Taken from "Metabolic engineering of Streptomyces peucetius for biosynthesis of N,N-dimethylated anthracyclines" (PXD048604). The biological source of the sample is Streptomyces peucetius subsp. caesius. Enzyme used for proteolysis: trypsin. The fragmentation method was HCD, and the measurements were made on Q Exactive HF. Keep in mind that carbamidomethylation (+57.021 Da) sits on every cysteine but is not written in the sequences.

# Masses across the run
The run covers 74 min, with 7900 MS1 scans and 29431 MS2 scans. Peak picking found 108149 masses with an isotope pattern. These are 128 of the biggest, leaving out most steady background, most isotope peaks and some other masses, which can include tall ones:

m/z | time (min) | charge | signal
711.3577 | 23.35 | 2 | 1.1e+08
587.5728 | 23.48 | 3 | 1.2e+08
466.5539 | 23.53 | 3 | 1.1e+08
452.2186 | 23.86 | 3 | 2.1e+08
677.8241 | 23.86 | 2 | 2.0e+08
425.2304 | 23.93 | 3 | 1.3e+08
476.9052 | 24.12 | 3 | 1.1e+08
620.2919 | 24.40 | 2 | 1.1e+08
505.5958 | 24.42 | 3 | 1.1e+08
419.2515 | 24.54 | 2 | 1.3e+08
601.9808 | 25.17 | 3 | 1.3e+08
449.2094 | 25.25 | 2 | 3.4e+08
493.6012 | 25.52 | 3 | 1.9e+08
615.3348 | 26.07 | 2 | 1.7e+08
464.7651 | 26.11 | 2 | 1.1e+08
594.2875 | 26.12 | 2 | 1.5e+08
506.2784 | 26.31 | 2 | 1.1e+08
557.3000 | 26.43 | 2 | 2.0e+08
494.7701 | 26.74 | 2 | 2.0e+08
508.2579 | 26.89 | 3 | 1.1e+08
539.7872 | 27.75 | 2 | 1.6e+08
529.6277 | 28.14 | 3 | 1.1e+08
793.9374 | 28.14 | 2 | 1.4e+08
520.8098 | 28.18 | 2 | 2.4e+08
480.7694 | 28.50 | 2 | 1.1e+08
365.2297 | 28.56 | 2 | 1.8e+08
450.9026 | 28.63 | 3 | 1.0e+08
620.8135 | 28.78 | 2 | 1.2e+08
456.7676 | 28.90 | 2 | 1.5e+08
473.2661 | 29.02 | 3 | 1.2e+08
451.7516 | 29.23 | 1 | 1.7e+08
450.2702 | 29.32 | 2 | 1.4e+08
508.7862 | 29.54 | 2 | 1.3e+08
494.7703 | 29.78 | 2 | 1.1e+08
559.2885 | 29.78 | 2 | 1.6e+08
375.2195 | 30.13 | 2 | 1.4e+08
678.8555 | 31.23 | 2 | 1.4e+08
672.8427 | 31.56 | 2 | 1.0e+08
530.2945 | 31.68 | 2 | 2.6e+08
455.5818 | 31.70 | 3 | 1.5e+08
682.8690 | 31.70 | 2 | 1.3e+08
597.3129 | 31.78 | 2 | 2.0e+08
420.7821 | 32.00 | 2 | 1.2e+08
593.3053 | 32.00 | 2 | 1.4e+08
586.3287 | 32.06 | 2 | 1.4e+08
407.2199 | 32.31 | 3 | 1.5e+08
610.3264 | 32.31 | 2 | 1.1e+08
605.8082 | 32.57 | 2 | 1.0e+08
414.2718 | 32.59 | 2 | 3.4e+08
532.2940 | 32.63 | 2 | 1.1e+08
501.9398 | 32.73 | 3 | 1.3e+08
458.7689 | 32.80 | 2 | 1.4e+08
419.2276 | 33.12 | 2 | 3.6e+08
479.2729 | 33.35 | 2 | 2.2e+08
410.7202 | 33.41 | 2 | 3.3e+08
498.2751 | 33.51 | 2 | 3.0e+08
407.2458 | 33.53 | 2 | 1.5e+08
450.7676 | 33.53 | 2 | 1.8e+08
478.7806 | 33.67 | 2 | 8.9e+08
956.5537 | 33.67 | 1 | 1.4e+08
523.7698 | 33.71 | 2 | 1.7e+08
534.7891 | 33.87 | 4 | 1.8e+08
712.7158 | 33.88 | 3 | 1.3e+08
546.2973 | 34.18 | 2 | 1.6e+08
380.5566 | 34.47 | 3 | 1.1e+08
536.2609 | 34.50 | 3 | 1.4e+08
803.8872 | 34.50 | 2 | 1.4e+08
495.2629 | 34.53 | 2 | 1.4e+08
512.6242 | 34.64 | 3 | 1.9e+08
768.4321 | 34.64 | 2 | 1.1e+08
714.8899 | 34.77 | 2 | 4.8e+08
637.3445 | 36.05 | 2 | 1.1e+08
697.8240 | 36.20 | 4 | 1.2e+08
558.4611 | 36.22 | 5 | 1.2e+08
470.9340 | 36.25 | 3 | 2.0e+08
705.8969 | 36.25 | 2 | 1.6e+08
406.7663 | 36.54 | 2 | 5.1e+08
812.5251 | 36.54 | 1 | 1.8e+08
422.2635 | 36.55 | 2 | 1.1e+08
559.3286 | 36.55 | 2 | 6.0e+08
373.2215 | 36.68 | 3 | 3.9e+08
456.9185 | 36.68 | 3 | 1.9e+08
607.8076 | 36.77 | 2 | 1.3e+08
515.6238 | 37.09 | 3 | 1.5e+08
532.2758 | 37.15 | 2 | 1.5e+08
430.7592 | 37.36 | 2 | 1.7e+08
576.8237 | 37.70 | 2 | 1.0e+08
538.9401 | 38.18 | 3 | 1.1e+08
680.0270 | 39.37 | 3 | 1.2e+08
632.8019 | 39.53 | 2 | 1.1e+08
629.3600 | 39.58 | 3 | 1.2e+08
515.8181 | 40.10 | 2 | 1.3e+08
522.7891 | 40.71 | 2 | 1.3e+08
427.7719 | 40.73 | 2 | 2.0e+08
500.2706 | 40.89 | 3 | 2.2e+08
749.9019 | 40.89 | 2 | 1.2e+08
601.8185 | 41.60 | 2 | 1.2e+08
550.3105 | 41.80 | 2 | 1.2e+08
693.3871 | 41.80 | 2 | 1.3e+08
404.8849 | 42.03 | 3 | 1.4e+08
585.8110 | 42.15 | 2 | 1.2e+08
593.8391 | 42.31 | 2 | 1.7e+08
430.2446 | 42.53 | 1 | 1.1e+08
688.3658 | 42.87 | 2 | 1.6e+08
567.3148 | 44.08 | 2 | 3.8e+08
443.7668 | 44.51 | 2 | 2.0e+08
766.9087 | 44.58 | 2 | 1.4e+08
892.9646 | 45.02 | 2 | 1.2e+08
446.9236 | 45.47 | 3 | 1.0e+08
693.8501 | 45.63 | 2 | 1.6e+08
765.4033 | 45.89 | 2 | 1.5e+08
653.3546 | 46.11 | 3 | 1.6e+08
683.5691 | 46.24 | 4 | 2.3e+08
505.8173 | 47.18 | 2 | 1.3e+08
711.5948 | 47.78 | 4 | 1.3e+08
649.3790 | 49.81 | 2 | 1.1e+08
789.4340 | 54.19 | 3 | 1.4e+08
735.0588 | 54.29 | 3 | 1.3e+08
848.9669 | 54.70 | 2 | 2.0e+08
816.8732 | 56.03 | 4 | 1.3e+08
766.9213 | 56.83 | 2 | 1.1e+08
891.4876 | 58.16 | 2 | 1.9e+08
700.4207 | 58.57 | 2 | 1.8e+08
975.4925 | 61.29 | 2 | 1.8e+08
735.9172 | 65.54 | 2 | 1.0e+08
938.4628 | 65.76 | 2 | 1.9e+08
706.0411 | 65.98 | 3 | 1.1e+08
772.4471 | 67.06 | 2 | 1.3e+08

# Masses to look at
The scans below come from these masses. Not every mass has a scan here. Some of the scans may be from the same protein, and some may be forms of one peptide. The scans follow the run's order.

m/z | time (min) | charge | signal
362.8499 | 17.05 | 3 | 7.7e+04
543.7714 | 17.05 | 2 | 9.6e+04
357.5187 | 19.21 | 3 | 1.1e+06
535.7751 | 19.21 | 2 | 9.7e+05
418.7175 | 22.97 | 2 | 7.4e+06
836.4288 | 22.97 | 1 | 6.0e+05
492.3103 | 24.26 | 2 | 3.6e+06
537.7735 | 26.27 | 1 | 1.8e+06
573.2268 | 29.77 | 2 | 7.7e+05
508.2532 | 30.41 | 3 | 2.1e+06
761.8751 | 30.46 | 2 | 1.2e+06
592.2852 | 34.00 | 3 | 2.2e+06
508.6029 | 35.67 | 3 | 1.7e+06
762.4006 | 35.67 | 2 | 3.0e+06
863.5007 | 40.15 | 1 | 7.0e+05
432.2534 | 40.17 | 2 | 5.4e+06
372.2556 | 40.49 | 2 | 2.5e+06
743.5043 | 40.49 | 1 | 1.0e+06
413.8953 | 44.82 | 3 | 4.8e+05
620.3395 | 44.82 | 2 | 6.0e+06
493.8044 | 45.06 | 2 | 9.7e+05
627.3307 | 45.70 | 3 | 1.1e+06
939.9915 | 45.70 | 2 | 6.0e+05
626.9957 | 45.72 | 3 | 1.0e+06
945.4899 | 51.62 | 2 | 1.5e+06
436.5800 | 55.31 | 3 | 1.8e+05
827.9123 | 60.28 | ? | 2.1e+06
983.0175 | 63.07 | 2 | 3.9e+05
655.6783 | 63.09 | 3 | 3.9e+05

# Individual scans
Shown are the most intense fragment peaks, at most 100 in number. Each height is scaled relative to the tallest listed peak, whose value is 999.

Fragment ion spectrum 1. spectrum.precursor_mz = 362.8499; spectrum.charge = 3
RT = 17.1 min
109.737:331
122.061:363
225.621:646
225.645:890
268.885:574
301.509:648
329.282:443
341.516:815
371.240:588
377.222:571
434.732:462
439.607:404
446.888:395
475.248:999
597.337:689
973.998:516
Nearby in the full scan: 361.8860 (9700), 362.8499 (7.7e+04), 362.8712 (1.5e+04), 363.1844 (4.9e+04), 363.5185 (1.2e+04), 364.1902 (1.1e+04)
Peak assignments: 371.240 (y_3+ +PVR), 597.337 (y_5+ +PE), 377.222 (y_6++ +R), 434.732 (y_7++ +D), 341.516 (parent-CH4SO+++)
Top hit: M[Oxidation]ADRPEPVR
ID confidence: 0.99

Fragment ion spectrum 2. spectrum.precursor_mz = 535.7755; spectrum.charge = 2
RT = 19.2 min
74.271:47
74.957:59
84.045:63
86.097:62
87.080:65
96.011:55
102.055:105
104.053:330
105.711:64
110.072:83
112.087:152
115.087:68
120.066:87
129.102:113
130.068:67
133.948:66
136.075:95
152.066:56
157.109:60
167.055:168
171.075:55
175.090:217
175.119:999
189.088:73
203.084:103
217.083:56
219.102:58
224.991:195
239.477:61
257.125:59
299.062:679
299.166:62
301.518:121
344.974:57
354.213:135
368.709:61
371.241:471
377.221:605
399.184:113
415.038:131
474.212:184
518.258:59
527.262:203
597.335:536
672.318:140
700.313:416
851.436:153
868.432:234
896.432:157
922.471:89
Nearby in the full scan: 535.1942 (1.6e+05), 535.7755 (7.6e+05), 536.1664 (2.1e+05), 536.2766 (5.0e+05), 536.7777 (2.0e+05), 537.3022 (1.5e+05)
Compared with scan 1, this peptide measures about 15.99 Da lighter. Shared peaks include that scan's y_3+, y_5+ and y_6++.
Peak assignments: 175.119 (y_1+ +R), 371.241 (y_3+ +PV), 597.335 (y_5+ +PE), 299.166 (y_5++), 377.221 (y_6++ +R), 203.084 (b_2+ +MA), 474.212 (b_4+ +DR), 700.313 (b_6+ +PE), 399.184 (b_7++ +P), 896.432 (b_8+ +V), 157.109 (y_1-H2O+), 354.213 (y_3-NH3+), 368.709 (y_6-NH3++), 851.436 (y_7-NH3+), 922.471 (y_8-NH3+), 175.090 (a_2+), 672.318 (a_6+), 868.432 (a_8+), 527.262 (parent-NH3++), 84.045 (immonium E-H2O), 102.055 (immonium E), 104.053 (immonium M), 112.087 (immonium R-NH3)
Top hit: MADRPEPVR
ID confidence: 0.99

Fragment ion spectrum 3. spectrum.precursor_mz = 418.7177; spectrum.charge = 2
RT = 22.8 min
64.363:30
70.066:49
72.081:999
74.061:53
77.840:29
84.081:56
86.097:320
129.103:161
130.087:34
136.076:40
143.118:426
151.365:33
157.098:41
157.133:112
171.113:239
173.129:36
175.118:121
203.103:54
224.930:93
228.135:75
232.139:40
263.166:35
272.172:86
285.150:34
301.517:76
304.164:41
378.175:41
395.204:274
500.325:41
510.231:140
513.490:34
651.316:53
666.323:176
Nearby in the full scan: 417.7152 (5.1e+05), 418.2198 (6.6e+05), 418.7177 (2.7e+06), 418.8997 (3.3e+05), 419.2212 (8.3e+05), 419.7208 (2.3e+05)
Peak assignments: 175.118 (y_1+ +R), 232.139 (y_2+ +G), 395.204 (y_3+ +Y), 510.231 (y_4+ +D), 666.323 (y_6+ +GV), 171.113 (b_2+ +VA), 228.135 (b_3+ +G), 378.175 (y_3-NH3+), 143.118 (a_2+), 129.103 (int. GV-CO), 157.098 (int. GV), 72.081 (immonium V), 136.076 (immonium Y)
Top hit: VAGVDYGR
ID confidence: 0.99

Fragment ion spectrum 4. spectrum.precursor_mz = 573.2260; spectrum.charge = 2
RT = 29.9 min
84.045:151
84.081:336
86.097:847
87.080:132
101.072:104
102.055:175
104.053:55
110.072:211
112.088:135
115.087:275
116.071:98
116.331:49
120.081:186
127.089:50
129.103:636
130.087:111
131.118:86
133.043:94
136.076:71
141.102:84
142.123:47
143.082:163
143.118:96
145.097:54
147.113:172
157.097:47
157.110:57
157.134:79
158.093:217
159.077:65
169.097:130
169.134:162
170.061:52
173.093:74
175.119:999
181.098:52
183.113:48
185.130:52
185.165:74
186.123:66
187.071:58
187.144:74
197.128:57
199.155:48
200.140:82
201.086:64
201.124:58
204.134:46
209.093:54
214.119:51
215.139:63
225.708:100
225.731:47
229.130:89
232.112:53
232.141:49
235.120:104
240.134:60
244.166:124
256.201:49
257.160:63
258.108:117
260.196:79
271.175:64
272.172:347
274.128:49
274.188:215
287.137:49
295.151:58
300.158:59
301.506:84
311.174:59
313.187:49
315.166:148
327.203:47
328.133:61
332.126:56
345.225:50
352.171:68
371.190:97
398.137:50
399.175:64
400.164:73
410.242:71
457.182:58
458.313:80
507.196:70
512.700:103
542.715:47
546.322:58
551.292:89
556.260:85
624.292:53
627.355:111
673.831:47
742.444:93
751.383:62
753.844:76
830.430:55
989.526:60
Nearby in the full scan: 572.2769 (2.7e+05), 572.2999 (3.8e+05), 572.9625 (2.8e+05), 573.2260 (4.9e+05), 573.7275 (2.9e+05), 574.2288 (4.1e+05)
Peak assignments: no assignments
Top hit: none found

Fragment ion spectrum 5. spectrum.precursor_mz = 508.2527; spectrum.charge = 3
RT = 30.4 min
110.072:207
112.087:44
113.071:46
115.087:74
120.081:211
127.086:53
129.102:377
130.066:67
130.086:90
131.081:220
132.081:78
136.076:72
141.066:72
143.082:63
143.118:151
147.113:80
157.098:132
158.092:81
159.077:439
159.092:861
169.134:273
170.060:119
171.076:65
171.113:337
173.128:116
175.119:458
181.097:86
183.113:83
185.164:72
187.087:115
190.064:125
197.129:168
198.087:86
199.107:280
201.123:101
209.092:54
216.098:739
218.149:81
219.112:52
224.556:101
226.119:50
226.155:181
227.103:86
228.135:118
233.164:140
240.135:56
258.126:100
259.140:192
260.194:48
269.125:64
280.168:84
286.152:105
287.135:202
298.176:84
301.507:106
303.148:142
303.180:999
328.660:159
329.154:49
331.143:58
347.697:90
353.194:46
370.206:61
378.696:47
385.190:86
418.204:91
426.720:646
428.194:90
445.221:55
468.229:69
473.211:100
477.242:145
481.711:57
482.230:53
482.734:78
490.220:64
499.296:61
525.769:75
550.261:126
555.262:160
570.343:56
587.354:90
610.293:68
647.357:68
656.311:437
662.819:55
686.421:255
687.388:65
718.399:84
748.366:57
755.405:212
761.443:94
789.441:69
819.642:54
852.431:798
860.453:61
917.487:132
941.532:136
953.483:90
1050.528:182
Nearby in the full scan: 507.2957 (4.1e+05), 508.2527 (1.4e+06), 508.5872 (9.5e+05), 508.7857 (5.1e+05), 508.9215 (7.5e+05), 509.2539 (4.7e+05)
Peak assignments: 175.119 (y_1+ +R), 303.180 (y_2+ +Q), 418.204 (y_3+ +D), 555.262 (y_4+ +H), 656.311 (y_5+ +T), 328.660 (y_5++), 852.431 (y_7+ +PV), 426.720 (y_7++), 953.483 (y_8+ +T), 477.242 (y_8++), 1050.528 (y_9+ +P), 525.769 (y_9++), 159.077 (b_2+ +TG), 216.098 (b_3+ +G), 287.135 (b_4+ +A), 473.211 (b_5+ +W), 158.092 (y_1-NH3+), 286.152 (y_2-NH3+), 610.293 (y_10-NH3++), 141.066 (b_2-H2O+), 198.087 (b_3-H2O+), 269.125 (b_4-H2O+), 131.081 (a_2+), 259.140 (a_4+), 445.221 (a_5+), 169.134 (int. PV-CO), 171.113 (int. PT-CO), 173.128 (int. VT-CO), 181.097 (int. PT-H2O), 183.113 (int. VT-H2O), 197.129 (int. PV), 199.107 (int. PT), 201.123 (int. VT), 258.126 (int. AW), 280.168 (int. TPV-H2O), 298.176 (int. TPV), 385.190 (int. WPT), 550.261 (int. PVTHD), 110.072 (immonium H), 112.087 (immonium R-NH3), 159.092 (immonium W)
Top hit: TGGAWPTPVTHDQR
ID confidence: 0.99

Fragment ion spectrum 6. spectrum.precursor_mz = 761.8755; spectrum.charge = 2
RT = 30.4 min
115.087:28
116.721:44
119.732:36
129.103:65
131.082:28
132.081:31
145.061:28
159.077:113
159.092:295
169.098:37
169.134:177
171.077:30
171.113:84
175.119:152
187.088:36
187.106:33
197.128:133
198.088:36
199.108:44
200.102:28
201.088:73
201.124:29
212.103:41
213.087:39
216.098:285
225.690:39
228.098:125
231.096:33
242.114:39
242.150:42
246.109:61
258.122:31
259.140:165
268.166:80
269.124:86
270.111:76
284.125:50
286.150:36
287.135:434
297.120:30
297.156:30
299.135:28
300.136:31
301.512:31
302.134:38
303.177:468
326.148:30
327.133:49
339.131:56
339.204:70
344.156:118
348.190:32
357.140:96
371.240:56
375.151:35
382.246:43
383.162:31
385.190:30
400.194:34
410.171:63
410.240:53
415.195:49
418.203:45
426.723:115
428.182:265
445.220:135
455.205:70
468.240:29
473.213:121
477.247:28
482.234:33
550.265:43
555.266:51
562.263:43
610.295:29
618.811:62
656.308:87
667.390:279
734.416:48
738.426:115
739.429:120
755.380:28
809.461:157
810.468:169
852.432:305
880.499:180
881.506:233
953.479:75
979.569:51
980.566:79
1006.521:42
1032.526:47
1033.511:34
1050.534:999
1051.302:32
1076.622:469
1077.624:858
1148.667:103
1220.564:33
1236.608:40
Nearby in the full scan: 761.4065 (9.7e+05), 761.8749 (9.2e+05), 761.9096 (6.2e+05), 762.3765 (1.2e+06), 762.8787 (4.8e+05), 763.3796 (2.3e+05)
The same neutral mass as scan 5, at another charge and at about the same time. Recurring here: scan 5's y_3+, y_4+, y_5+, y_7+, y_7++, y_8+, y_8++ and y_9+.
Peak assignments: 175.119 (y_1+ +R), 303.177 (y_2+ +Q), 418.203 (y_3+ +D), 555.266 (y_4+ +H), 656.308 (y_5+ +T), 755.380 (y_6+ +V), 852.432 (y_7+ +P), 426.723 (y_7++), 953.479 (y_8+ +T), 477.247 (y_8++), 1050.534 (y_9+ +P), 1236.608 (y_10+ +W), 618.811 (y_10++), 159.077 (b_2+ +TG), 216.098 (b_3+ +G), 287.135 (b_4+ +A), 473.213 (b_5+ +W), 1220.564 (b_12+), 286.150 (y_2-NH3+), 400.194 (y_3-H2O+), 468.240 (y_8-H2O++), 1032.526 (y_9-H2O+), 1033.511 (y_9-NH3+), 610.295 (y_10-NH3++), 198.088 (b_3-H2O+), 269.124 (b_4-H2O+), 455.205 (b_5-H2O+), 131.082 (a_2+), 259.140 (a_4+), 445.220 (a_5+), 169.134 (int. PV-CO), 171.113 (int. PT-CO), 197.128 (int. PV), 199.108 (int. PT), 201.124 (int. VT), 258.122 (int. AW), 385.190 (int. WPT), 550.265 (int. PVTHD), 159.092 (immonium W)
Top hit: TGGAWPTPVTHDQR
ID confidence: 0.99

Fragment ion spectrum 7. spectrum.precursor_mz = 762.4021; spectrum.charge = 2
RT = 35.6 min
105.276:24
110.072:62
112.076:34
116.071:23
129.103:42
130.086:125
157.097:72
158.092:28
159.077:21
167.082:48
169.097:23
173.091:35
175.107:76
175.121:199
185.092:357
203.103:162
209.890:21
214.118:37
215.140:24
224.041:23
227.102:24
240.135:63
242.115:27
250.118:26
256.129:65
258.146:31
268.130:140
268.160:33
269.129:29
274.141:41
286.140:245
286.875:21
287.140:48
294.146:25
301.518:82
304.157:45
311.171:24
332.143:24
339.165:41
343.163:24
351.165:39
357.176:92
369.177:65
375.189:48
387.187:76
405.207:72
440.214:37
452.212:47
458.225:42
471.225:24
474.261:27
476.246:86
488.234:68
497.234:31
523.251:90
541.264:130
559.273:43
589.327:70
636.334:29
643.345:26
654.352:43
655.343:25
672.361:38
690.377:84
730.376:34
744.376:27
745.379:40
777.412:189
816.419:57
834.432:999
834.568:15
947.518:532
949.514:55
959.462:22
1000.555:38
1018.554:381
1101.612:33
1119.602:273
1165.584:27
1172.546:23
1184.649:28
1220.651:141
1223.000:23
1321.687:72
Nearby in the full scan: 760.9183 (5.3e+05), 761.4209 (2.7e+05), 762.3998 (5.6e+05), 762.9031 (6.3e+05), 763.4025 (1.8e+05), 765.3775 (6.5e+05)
Peak assignments: 175.121 (y_1+ +R), 304.157 (y_2+ +E), 405.207 (y_3+ +T), 476.246 (y_4+ +A), 589.327 (y_5+ +L), 777.412 (y_7+ +ST), 947.518 (y_9+ +LG), 474.261 (y_9++), 1018.554 (y_10+ +A), 1321.687 (y_13+ +TTT), 203.103 (b_2+ +TT), 690.377 (b_7+), 834.432 (b_9+ +GS), 1119.602 (b_12+ +TLA), 1220.651 (b_13+ +T), 158.092 (y_1-NH3+), 287.140 (y_2-NH3+), 1000.555 (y_10-H2O+), 1101.612 (y_11-H2O+), 185.092 (b_2-H2O+), 286.140 (b_3-H2O+), 387.187 (b_4-H2O+), 488.234 (b_5-H2O+), 559.273 (b_6-H2O+), 672.361 (b_7-H2O+), 816.419 (b_9-H2O+), 175.107 (a_2+), 173.091 (int. TA), 215.140 (int. TL), 240.135 (int. LGS-H2O), 256.129 (int. TTA-H2O), 258.146 (int. LGS), 274.141 (int. TTA), 375.189 (int. TTTA)
Top hit: TTTTTALGSTLATER
ID confidence: 0.99

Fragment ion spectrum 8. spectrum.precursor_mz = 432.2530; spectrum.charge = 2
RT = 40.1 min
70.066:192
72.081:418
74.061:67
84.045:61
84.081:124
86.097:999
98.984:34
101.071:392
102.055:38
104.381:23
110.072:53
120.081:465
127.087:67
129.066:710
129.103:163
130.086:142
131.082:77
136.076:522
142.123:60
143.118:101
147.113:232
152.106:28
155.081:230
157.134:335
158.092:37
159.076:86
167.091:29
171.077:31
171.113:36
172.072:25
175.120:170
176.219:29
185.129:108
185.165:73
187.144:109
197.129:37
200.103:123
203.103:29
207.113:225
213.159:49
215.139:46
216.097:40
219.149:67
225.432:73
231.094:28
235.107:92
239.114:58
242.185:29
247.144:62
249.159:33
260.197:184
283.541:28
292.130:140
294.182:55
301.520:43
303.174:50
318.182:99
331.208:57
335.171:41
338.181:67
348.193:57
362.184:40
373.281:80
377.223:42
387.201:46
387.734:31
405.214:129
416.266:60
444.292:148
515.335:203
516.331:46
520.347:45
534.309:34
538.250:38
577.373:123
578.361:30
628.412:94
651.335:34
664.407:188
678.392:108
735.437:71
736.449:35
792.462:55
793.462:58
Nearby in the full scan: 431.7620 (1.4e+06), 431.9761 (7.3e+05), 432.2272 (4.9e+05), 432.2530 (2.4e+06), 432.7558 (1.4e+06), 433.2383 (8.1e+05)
Peak assignments: 147.113 (y_1+ +K), 260.197 (y_2+ +L), 373.281 (y_3+ +L), 520.347 (y_4+ +F), 577.373 (y_5+ +G), 664.407 (y_6+ +S), 735.437 (y_7+ +A), 792.462 (y_8+ +G), 129.066 (b_2+ +AG), 200.103 (b_3+ +A), 129.103 (y_1-H2O+), 130.086 (y_1-NH3+), 242.185 (y_2-H2O+), 101.071 (a_2+), 216.097 (int. GAS), 292.130 (int. SGF), 318.182 (int. GFL), 405.214 (int. SGFL), 84.081 (immonium K-NH3), 86.097 (immonium L/I), 120.081 (immonium F)
Top hit: AGASGFLLK
ID confidence: 0.95

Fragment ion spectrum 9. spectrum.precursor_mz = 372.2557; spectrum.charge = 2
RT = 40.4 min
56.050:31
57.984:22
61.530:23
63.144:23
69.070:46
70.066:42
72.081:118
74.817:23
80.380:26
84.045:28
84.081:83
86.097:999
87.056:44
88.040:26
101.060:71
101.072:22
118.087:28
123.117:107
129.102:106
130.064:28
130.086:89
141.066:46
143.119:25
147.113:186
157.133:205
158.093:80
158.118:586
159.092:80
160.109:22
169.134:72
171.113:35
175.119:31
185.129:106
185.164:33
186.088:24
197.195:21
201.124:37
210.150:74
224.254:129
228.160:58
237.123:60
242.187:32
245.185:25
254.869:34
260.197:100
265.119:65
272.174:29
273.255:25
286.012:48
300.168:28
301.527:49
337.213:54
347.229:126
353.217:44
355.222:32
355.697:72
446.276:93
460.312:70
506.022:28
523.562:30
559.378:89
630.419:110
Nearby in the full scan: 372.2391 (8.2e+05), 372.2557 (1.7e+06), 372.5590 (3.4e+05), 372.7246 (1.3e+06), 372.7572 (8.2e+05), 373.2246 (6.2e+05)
Peak assignments: 147.113 (y_1+ +K), 260.197 (y_2+ +L), 347.229 (y_3+ +S), 460.312 (y_4+ +I), 559.378 (y_5+ +V), 630.419 (y_6+ +A), 185.129 (b_2+ +IA), 129.102 (y_1-H2O+), 130.086 (y_1-NH3+), 242.187 (y_2-H2O+), 157.133 (a_2+), 143.119 (int. AV-CO), 171.113 (int. AV), 201.124 (int. IS), 72.081 (immonium V), 84.081 (immonium K-NH3), 86.097 (immonium L/I)
Top hit: IAVISLK
ID confidence: 0.99

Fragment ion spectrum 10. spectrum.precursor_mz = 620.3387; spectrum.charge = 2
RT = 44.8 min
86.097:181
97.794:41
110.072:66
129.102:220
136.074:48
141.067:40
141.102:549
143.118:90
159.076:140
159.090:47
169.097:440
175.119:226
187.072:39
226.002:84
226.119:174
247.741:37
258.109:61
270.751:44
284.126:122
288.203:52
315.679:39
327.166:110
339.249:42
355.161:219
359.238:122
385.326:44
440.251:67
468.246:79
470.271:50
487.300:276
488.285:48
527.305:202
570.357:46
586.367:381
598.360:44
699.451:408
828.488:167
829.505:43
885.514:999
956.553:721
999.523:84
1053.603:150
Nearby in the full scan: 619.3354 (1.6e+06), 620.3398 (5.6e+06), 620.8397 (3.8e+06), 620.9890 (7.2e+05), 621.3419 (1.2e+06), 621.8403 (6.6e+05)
Peak assignments: 175.119 (y_1+ +R), 288.203 (y_2+ +I), 359.238 (y_3+ +A), 487.300 (y_4+ +Q), 586.367 (y_5+ +V), 699.451 (y_6+ +L), 828.488 (y_7+ +E), 885.514 (y_8+ +G), 956.553 (y_9+ +A), 1053.603 (y_10+ +P), 527.305 (y_10++), 187.072 (b_2+ +DA), 284.126 (b_3+ +P), 355.161 (b_4+ +A), 470.271 (y_4-NH3+), 159.076 (a_2+), 327.166 (a_4+), 141.102 (int. AP-CO), 169.097 (int. AP), 226.119 (int. PAG), 258.109 (int. AGE), 468.246 (int. PAGEL), 86.097 (immonium L/I)
Top hit: DAPAGELVQAIR
ID confidence: 0.99

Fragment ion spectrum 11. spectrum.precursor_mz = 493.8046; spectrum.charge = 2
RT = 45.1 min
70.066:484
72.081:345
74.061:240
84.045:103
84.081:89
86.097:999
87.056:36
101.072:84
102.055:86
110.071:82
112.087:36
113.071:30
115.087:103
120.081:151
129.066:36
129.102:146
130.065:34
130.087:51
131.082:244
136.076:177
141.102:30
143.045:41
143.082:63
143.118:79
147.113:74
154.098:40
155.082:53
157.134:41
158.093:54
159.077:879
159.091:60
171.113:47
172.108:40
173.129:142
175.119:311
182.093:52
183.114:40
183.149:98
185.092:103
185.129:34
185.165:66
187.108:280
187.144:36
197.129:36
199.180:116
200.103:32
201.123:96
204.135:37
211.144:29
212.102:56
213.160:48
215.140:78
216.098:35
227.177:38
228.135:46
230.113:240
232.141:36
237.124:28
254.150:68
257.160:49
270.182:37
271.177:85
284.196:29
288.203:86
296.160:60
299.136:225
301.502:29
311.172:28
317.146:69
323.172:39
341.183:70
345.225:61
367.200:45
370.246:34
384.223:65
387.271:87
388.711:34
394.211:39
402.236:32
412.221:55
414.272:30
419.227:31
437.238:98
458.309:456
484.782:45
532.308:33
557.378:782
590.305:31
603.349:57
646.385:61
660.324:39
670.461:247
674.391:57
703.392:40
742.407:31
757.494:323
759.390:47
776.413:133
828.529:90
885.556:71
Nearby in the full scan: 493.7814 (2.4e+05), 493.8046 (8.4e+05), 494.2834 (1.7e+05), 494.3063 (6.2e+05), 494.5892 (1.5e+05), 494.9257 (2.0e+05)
Peak assignments: 175.119 (y_1+ +R), 288.203 (y_2+ +L), 387.271 (y_3+ +V), 458.309 (y_4+ +A), 557.378 (y_5+ +V), 670.461 (y_6+ +I), 757.494 (y_7+ +S), 828.529 (y_8+ +A), 885.556 (y_9+ +G), 159.077 (b_2+ +TG), 230.113 (b_3+ +A), 317.146 (b_4+ +S), 158.093 (y_1-NH3+), 271.177 (y_2-NH3+), 370.246 (y_3-NH3+), 212.102 (b_3-H2O+), 299.136 (b_4-H2O+), 412.221 (b_5-H2O+), 74.061 (a_1+), 131.082 (a_2+), 101.072 (int. GA-CO), 129.066 (int. GA), 143.118 (int. VA-CO), 171.113 (int. VA), 173.129 (int. SI-CO), 183.114 (int. SI-H2O), 185.165 (int. IV-CO), 201.123 (int. SI), 213.160 (int. IV), 216.098 (int. GAS), 270.182 (int. VAV), 284.196 (int. IVA), 72.081 (immonium V), 86.097 (immonium L/I), 112.087 (immonium R-NH3)
Top hit: TGASIVAVLR
ID confidence: 0.99

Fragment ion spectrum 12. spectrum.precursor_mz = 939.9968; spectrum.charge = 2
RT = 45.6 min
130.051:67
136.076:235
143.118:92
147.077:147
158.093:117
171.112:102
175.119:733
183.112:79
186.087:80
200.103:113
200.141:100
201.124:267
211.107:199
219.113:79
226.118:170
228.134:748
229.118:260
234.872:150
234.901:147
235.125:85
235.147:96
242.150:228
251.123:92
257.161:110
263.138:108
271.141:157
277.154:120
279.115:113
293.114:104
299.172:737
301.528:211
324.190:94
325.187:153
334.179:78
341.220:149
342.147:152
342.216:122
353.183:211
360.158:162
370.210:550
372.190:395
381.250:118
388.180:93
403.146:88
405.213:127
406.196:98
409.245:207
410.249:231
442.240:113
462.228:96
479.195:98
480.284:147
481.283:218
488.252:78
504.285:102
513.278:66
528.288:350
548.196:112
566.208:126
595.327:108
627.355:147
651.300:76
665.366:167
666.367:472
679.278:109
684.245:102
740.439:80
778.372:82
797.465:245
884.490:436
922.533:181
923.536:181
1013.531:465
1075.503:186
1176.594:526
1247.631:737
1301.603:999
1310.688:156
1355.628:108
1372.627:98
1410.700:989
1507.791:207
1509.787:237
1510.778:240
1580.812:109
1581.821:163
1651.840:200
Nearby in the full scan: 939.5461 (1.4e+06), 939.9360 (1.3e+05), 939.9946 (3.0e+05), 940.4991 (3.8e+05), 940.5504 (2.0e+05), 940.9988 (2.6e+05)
Peak assignments: 147.077 (y_1+ +Q), 372.190 (y_4+ +PGA), 528.288 (y_5+ +R), 627.355 (y_6+ +V), 740.439 (y_7+ +L), 797.465 (y_8+ +G), 884.490 (y_9+ +S), 1013.531 (y_10+ +E), 1176.594 (y_11+ +Y), 1247.631 (y_12+ +A), 1410.700 (y_13+ +Y), 1509.787 (y_14+ +V), 1580.812 (y_15+ +A), 1651.840 (y_16+ +A), 228.134 (b_2+ +VQ), 299.172 (b_3+ +A), 370.210 (b_4+ +A), 1507.791 (b_14+), 130.051 (y_1-NH3+), 200.103 (y_2-H2O+), 211.107 (b_2-NH3+), 353.183 (b_4-NH3+), 200.141 (a_2+), 342.216 (a_4+), 143.118 (int. AV-CO), 171.112 (int. AV), 226.118 (int. PGA), 242.150 (int. AAV), 263.138 (int. VY), 271.141 (int. QAA), 293.114 (int. YE), 334.179 (int. AVY), 405.213 (int. AAVY), 410.249 (int. VRPG), 136.076 (immonium Y), 1510.778 (y_14+ isotope), 1581.821 (y_15+ isotope)
Top hit: VQAAVYAYESGLVRPGAQ
ID confidence: 0.90

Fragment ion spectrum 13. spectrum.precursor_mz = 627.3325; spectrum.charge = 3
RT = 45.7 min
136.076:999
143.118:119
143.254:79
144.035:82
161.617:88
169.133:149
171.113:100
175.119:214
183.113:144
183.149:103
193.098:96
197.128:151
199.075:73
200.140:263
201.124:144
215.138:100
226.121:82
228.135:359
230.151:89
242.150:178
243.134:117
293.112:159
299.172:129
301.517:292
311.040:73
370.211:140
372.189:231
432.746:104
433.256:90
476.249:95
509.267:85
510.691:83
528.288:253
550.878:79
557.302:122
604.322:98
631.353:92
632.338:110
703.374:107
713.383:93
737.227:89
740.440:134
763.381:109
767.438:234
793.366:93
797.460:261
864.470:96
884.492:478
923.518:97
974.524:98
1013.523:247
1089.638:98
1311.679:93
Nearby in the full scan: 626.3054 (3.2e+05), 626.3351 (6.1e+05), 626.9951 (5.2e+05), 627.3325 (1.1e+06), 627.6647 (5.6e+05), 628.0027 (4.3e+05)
Peak assignments: 372.189 (y_4+), 528.288 (y_5+ +R), 740.440 (y_7+ +LV), 797.460 (y_8+ +G), 884.492 (y_9+ +S), 1013.523 (y_10+ +E), 228.135 (b_2+ +VQ), 299.172 (b_3+ +A), 370.211 (b_4+ +A), 632.338 (b_6+ +VY), 703.374 (b_7+ +A), 200.140 (a_2+), 143.118 (int. AV-CO), 171.113 (int. AV), 226.121 (int. PGA), 242.150 (int. AAV), 293.112 (int. YE), 136.076 (immonium Y)
Top hit: VQAAVYAYESGLVRPGAQ picked at isotope +1
ID confidence: 0.99

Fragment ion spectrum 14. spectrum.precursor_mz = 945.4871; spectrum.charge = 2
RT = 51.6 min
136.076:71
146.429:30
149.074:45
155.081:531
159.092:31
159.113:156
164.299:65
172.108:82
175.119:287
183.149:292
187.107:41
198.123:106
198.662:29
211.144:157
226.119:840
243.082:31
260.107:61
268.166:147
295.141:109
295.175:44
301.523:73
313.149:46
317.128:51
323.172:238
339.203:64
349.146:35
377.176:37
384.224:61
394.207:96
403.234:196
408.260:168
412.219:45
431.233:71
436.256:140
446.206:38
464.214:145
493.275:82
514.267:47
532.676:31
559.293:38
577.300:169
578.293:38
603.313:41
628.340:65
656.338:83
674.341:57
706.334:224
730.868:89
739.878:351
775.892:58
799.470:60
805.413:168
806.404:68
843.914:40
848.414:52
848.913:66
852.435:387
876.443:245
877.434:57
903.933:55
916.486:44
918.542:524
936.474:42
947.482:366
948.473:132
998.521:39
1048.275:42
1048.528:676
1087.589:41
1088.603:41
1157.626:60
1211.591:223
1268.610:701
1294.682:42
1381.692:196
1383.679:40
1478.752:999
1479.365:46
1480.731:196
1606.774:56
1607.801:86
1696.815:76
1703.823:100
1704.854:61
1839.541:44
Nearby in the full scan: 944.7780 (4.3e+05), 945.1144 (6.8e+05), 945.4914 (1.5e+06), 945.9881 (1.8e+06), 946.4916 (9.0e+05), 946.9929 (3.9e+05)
Peak assignments: 175.119 (y_1+ +R), 377.176 (y_3+ +SD), 464.214 (y_4+ +S), 577.300 (y_5+ +L), 706.334 (y_6+ +E), 805.413 (y_7+ +V), 876.443 (y_8+ +A), 947.482 (y_9+ +A), 1048.528 (y_10+ +T), 1211.591 (y_11+ +Y), 1268.610 (y_12+ +G), 1381.692 (y_13+ +L), 1478.752 (y_14+ +P), 739.878 (y_14++), 852.435 (y_17++ +PGA), 187.107 (b_2+ +SV), 412.219 (b_5+ +PGA), 730.868 (y_14-H2O++), 843.914 (y_17-NH3++), 323.172 (b_4-H2O+), 394.207 (b_5-H2O+), 159.113 (a_2+), 384.224 (a_5+), 936.474 (parent-H2O++), 155.081 (int. PG), 183.149 (int. PL-CO), 211.144 (int. PL), 226.119 (int. PGA), 268.166 (int. PLG), 339.203 (int. GAPL), 431.233 (int. PLGY), 436.256 (int. PGAPL), 493.275 (int. PGAPLG), 603.313 (int. PLGYTA), 136.076 (immonium Y)
Top hit: SVPGAPLGYTAAVELSSDR
ID confidence: 0.99

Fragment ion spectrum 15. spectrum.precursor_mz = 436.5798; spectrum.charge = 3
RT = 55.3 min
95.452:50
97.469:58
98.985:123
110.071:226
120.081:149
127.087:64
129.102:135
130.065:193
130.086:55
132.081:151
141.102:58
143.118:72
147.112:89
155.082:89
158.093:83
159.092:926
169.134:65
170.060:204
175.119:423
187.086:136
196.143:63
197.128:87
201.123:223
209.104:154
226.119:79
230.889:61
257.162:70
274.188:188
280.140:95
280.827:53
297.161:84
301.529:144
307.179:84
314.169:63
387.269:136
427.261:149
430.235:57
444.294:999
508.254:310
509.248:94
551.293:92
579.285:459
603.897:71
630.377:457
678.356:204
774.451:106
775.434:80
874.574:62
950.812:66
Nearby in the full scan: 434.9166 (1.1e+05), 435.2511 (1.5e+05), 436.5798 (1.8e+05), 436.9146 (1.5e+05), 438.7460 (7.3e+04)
Peak assignments: 175.119 (y_1+ +R), 274.188 (y_2+ +V), 387.269 (y_3+ +L), 444.294 (y_4+ +G), 630.377 (y_5+ +W), 508.254 (b_5+), 579.285 (b_6+ +A), 678.356 (b_7+ +V), 158.093 (y_1-NH3+), 257.162 (y_2-NH3+), 427.261 (y_4-NH3+), 307.179 (y_5-NH3++), 201.123 (a_2+), 551.293 (a_6+), 209.104 (int. AH), 280.140 (int. AHA), 110.071 (immonium H), 159.092 (immonium W)
Top hit: DLAHAAVWGLVR
ID confidence: 0.99

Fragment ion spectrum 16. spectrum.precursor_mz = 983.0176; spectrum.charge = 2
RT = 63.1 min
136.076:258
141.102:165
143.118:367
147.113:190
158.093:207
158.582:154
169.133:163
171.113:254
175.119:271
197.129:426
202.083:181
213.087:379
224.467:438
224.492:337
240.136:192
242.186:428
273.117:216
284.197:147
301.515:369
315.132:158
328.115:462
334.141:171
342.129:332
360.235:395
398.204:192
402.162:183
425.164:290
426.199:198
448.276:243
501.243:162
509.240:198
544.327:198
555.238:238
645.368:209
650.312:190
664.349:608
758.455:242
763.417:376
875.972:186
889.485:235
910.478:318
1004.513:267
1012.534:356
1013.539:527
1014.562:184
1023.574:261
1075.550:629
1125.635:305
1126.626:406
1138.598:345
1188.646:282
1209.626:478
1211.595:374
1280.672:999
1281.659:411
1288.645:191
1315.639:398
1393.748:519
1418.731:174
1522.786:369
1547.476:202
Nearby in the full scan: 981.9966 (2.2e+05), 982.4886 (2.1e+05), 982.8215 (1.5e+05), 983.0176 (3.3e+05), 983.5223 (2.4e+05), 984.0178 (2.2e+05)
Peak assignments: 147.113 (y_1+ +K), 448.276 (y_4+ +TTV), 664.349 (y_6+ +SE), 763.417 (y_7+ +V), 910.478 (y_8+ +F), 1023.574 (y_9+ +L), 1138.598 (y_10+ +D), 1209.626 (y_11+ +A), 1280.672 (y_12+ +A), 1393.748 (y_13+ +I), 1522.786 (y_14+ +E), 171.113 (b_2+ +GL), 240.136 (b_3-H2O+), 426.199 (b_5-NH3+), 555.238 (b_6-NH3+), 143.118 (a_2+), 273.117 (int. SNA), 315.132 (int. NAE), 402.162 (int. SNAE)
Top hit: GLSNAEIAADLFVSETTVK
ID confidence: 0.99

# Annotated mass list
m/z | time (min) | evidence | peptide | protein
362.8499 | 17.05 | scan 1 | M[Oxidation]ADRPEPVR | -
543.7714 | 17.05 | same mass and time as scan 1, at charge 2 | M[Oxidation]ADRPEPVR | -
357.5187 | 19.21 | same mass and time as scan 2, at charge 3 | MADRPEPVR | -
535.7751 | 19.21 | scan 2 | MADRPEPVR | -
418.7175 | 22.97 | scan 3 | VAGVDYGR | -
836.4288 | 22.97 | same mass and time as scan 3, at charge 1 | VAGVDYGR | -
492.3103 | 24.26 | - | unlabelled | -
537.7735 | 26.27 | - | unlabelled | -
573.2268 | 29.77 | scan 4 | unlabelled | -
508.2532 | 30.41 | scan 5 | TGGAWPTPVTHDQR | SCO5717 family growth-regulating ATPase (A0ABY6ICM0)
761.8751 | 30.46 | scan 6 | TGGAWPTPVTHDQR | SCO5717 family growth-regulating ATPase (A0ABY6ICM0)
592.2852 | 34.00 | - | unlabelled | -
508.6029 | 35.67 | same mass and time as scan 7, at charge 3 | TTTTTALGSTLATER | SCO5717 family growth-regulating ATPase (A0ABY6ICM0)
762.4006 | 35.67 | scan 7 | TTTTTALGSTLATER | SCO5717 family growth-regulating ATPase (A0ABY6ICM0)
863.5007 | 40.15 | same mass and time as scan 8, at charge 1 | AGASGFLLK | Response regulator transcription factor (A0ABY6I2M4)
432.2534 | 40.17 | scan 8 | AGASGFLLK | Response regulator transcription factor (A0ABY6I2M4)
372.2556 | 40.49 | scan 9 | IAVISLK | SCO5717 family growth-regulating ATPase (A0ABY6ICM0)
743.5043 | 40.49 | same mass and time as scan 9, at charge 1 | IAVISLK | SCO5717 family growth-regulating ATPase (A0ABY6ICM0)
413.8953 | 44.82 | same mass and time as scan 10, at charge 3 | DAPAGELVQAIR | Response regulator transcription factor (A0ABY6I2M4)
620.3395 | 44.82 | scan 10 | DAPAGELVQAIR | Response regulator transcription factor (A0ABY6I2M4)
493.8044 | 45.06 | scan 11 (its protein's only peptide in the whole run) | TGASIVAVLR | Potassium transporter TrkA (A0ABY6IH31) (rests on one peptide)
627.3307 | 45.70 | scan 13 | VQAAVYAYESGLVRPGAQ picked at isotope +1 | Response regulator transcription factor (A0ABY6I2M4)
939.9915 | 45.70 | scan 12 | VQAAVYAYESGLVRPGAQ | Response regulator transcription factor (A0ABY6I2M4)
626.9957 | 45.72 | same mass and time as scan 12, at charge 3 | VQAAVYAYESGLVRPGAQ | Response regulator transcription factor (A0ABY6I2M4)
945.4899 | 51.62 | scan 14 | SVPGAPLGYTAAVELSSDR | SCO5717 family growth-regulating ATPase (A0ABY6ICM0)
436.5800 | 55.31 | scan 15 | DLAHAAVWGLVR | -
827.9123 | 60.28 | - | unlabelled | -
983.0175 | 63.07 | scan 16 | GLSNAEIAADLFVSETTVK | Response regulator transcription factor (A0ABY6I2M4)
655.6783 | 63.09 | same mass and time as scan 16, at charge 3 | GLSNAEIAADLFVSETTVK | Response regulator transcription factor (A0ABY6I2M4)

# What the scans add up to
- Scans 5, 6, 7, 9 and 14: 4 peptides of SCO5717 family growth-regulating ATPase (OGH68_27025, A0ABY6ICM0). These scans cover residues 563-576, 579-597, 646-652 and 658-672 of its 1035 residues.
- Scans 8, 10, 12, 13 and 16: 4 peptides of Response regulator transcription factor (OGH68_06920, A0ABY6I2M4). These scans cover residues 99-119, 172-190 and 206-223 of its 223 residues.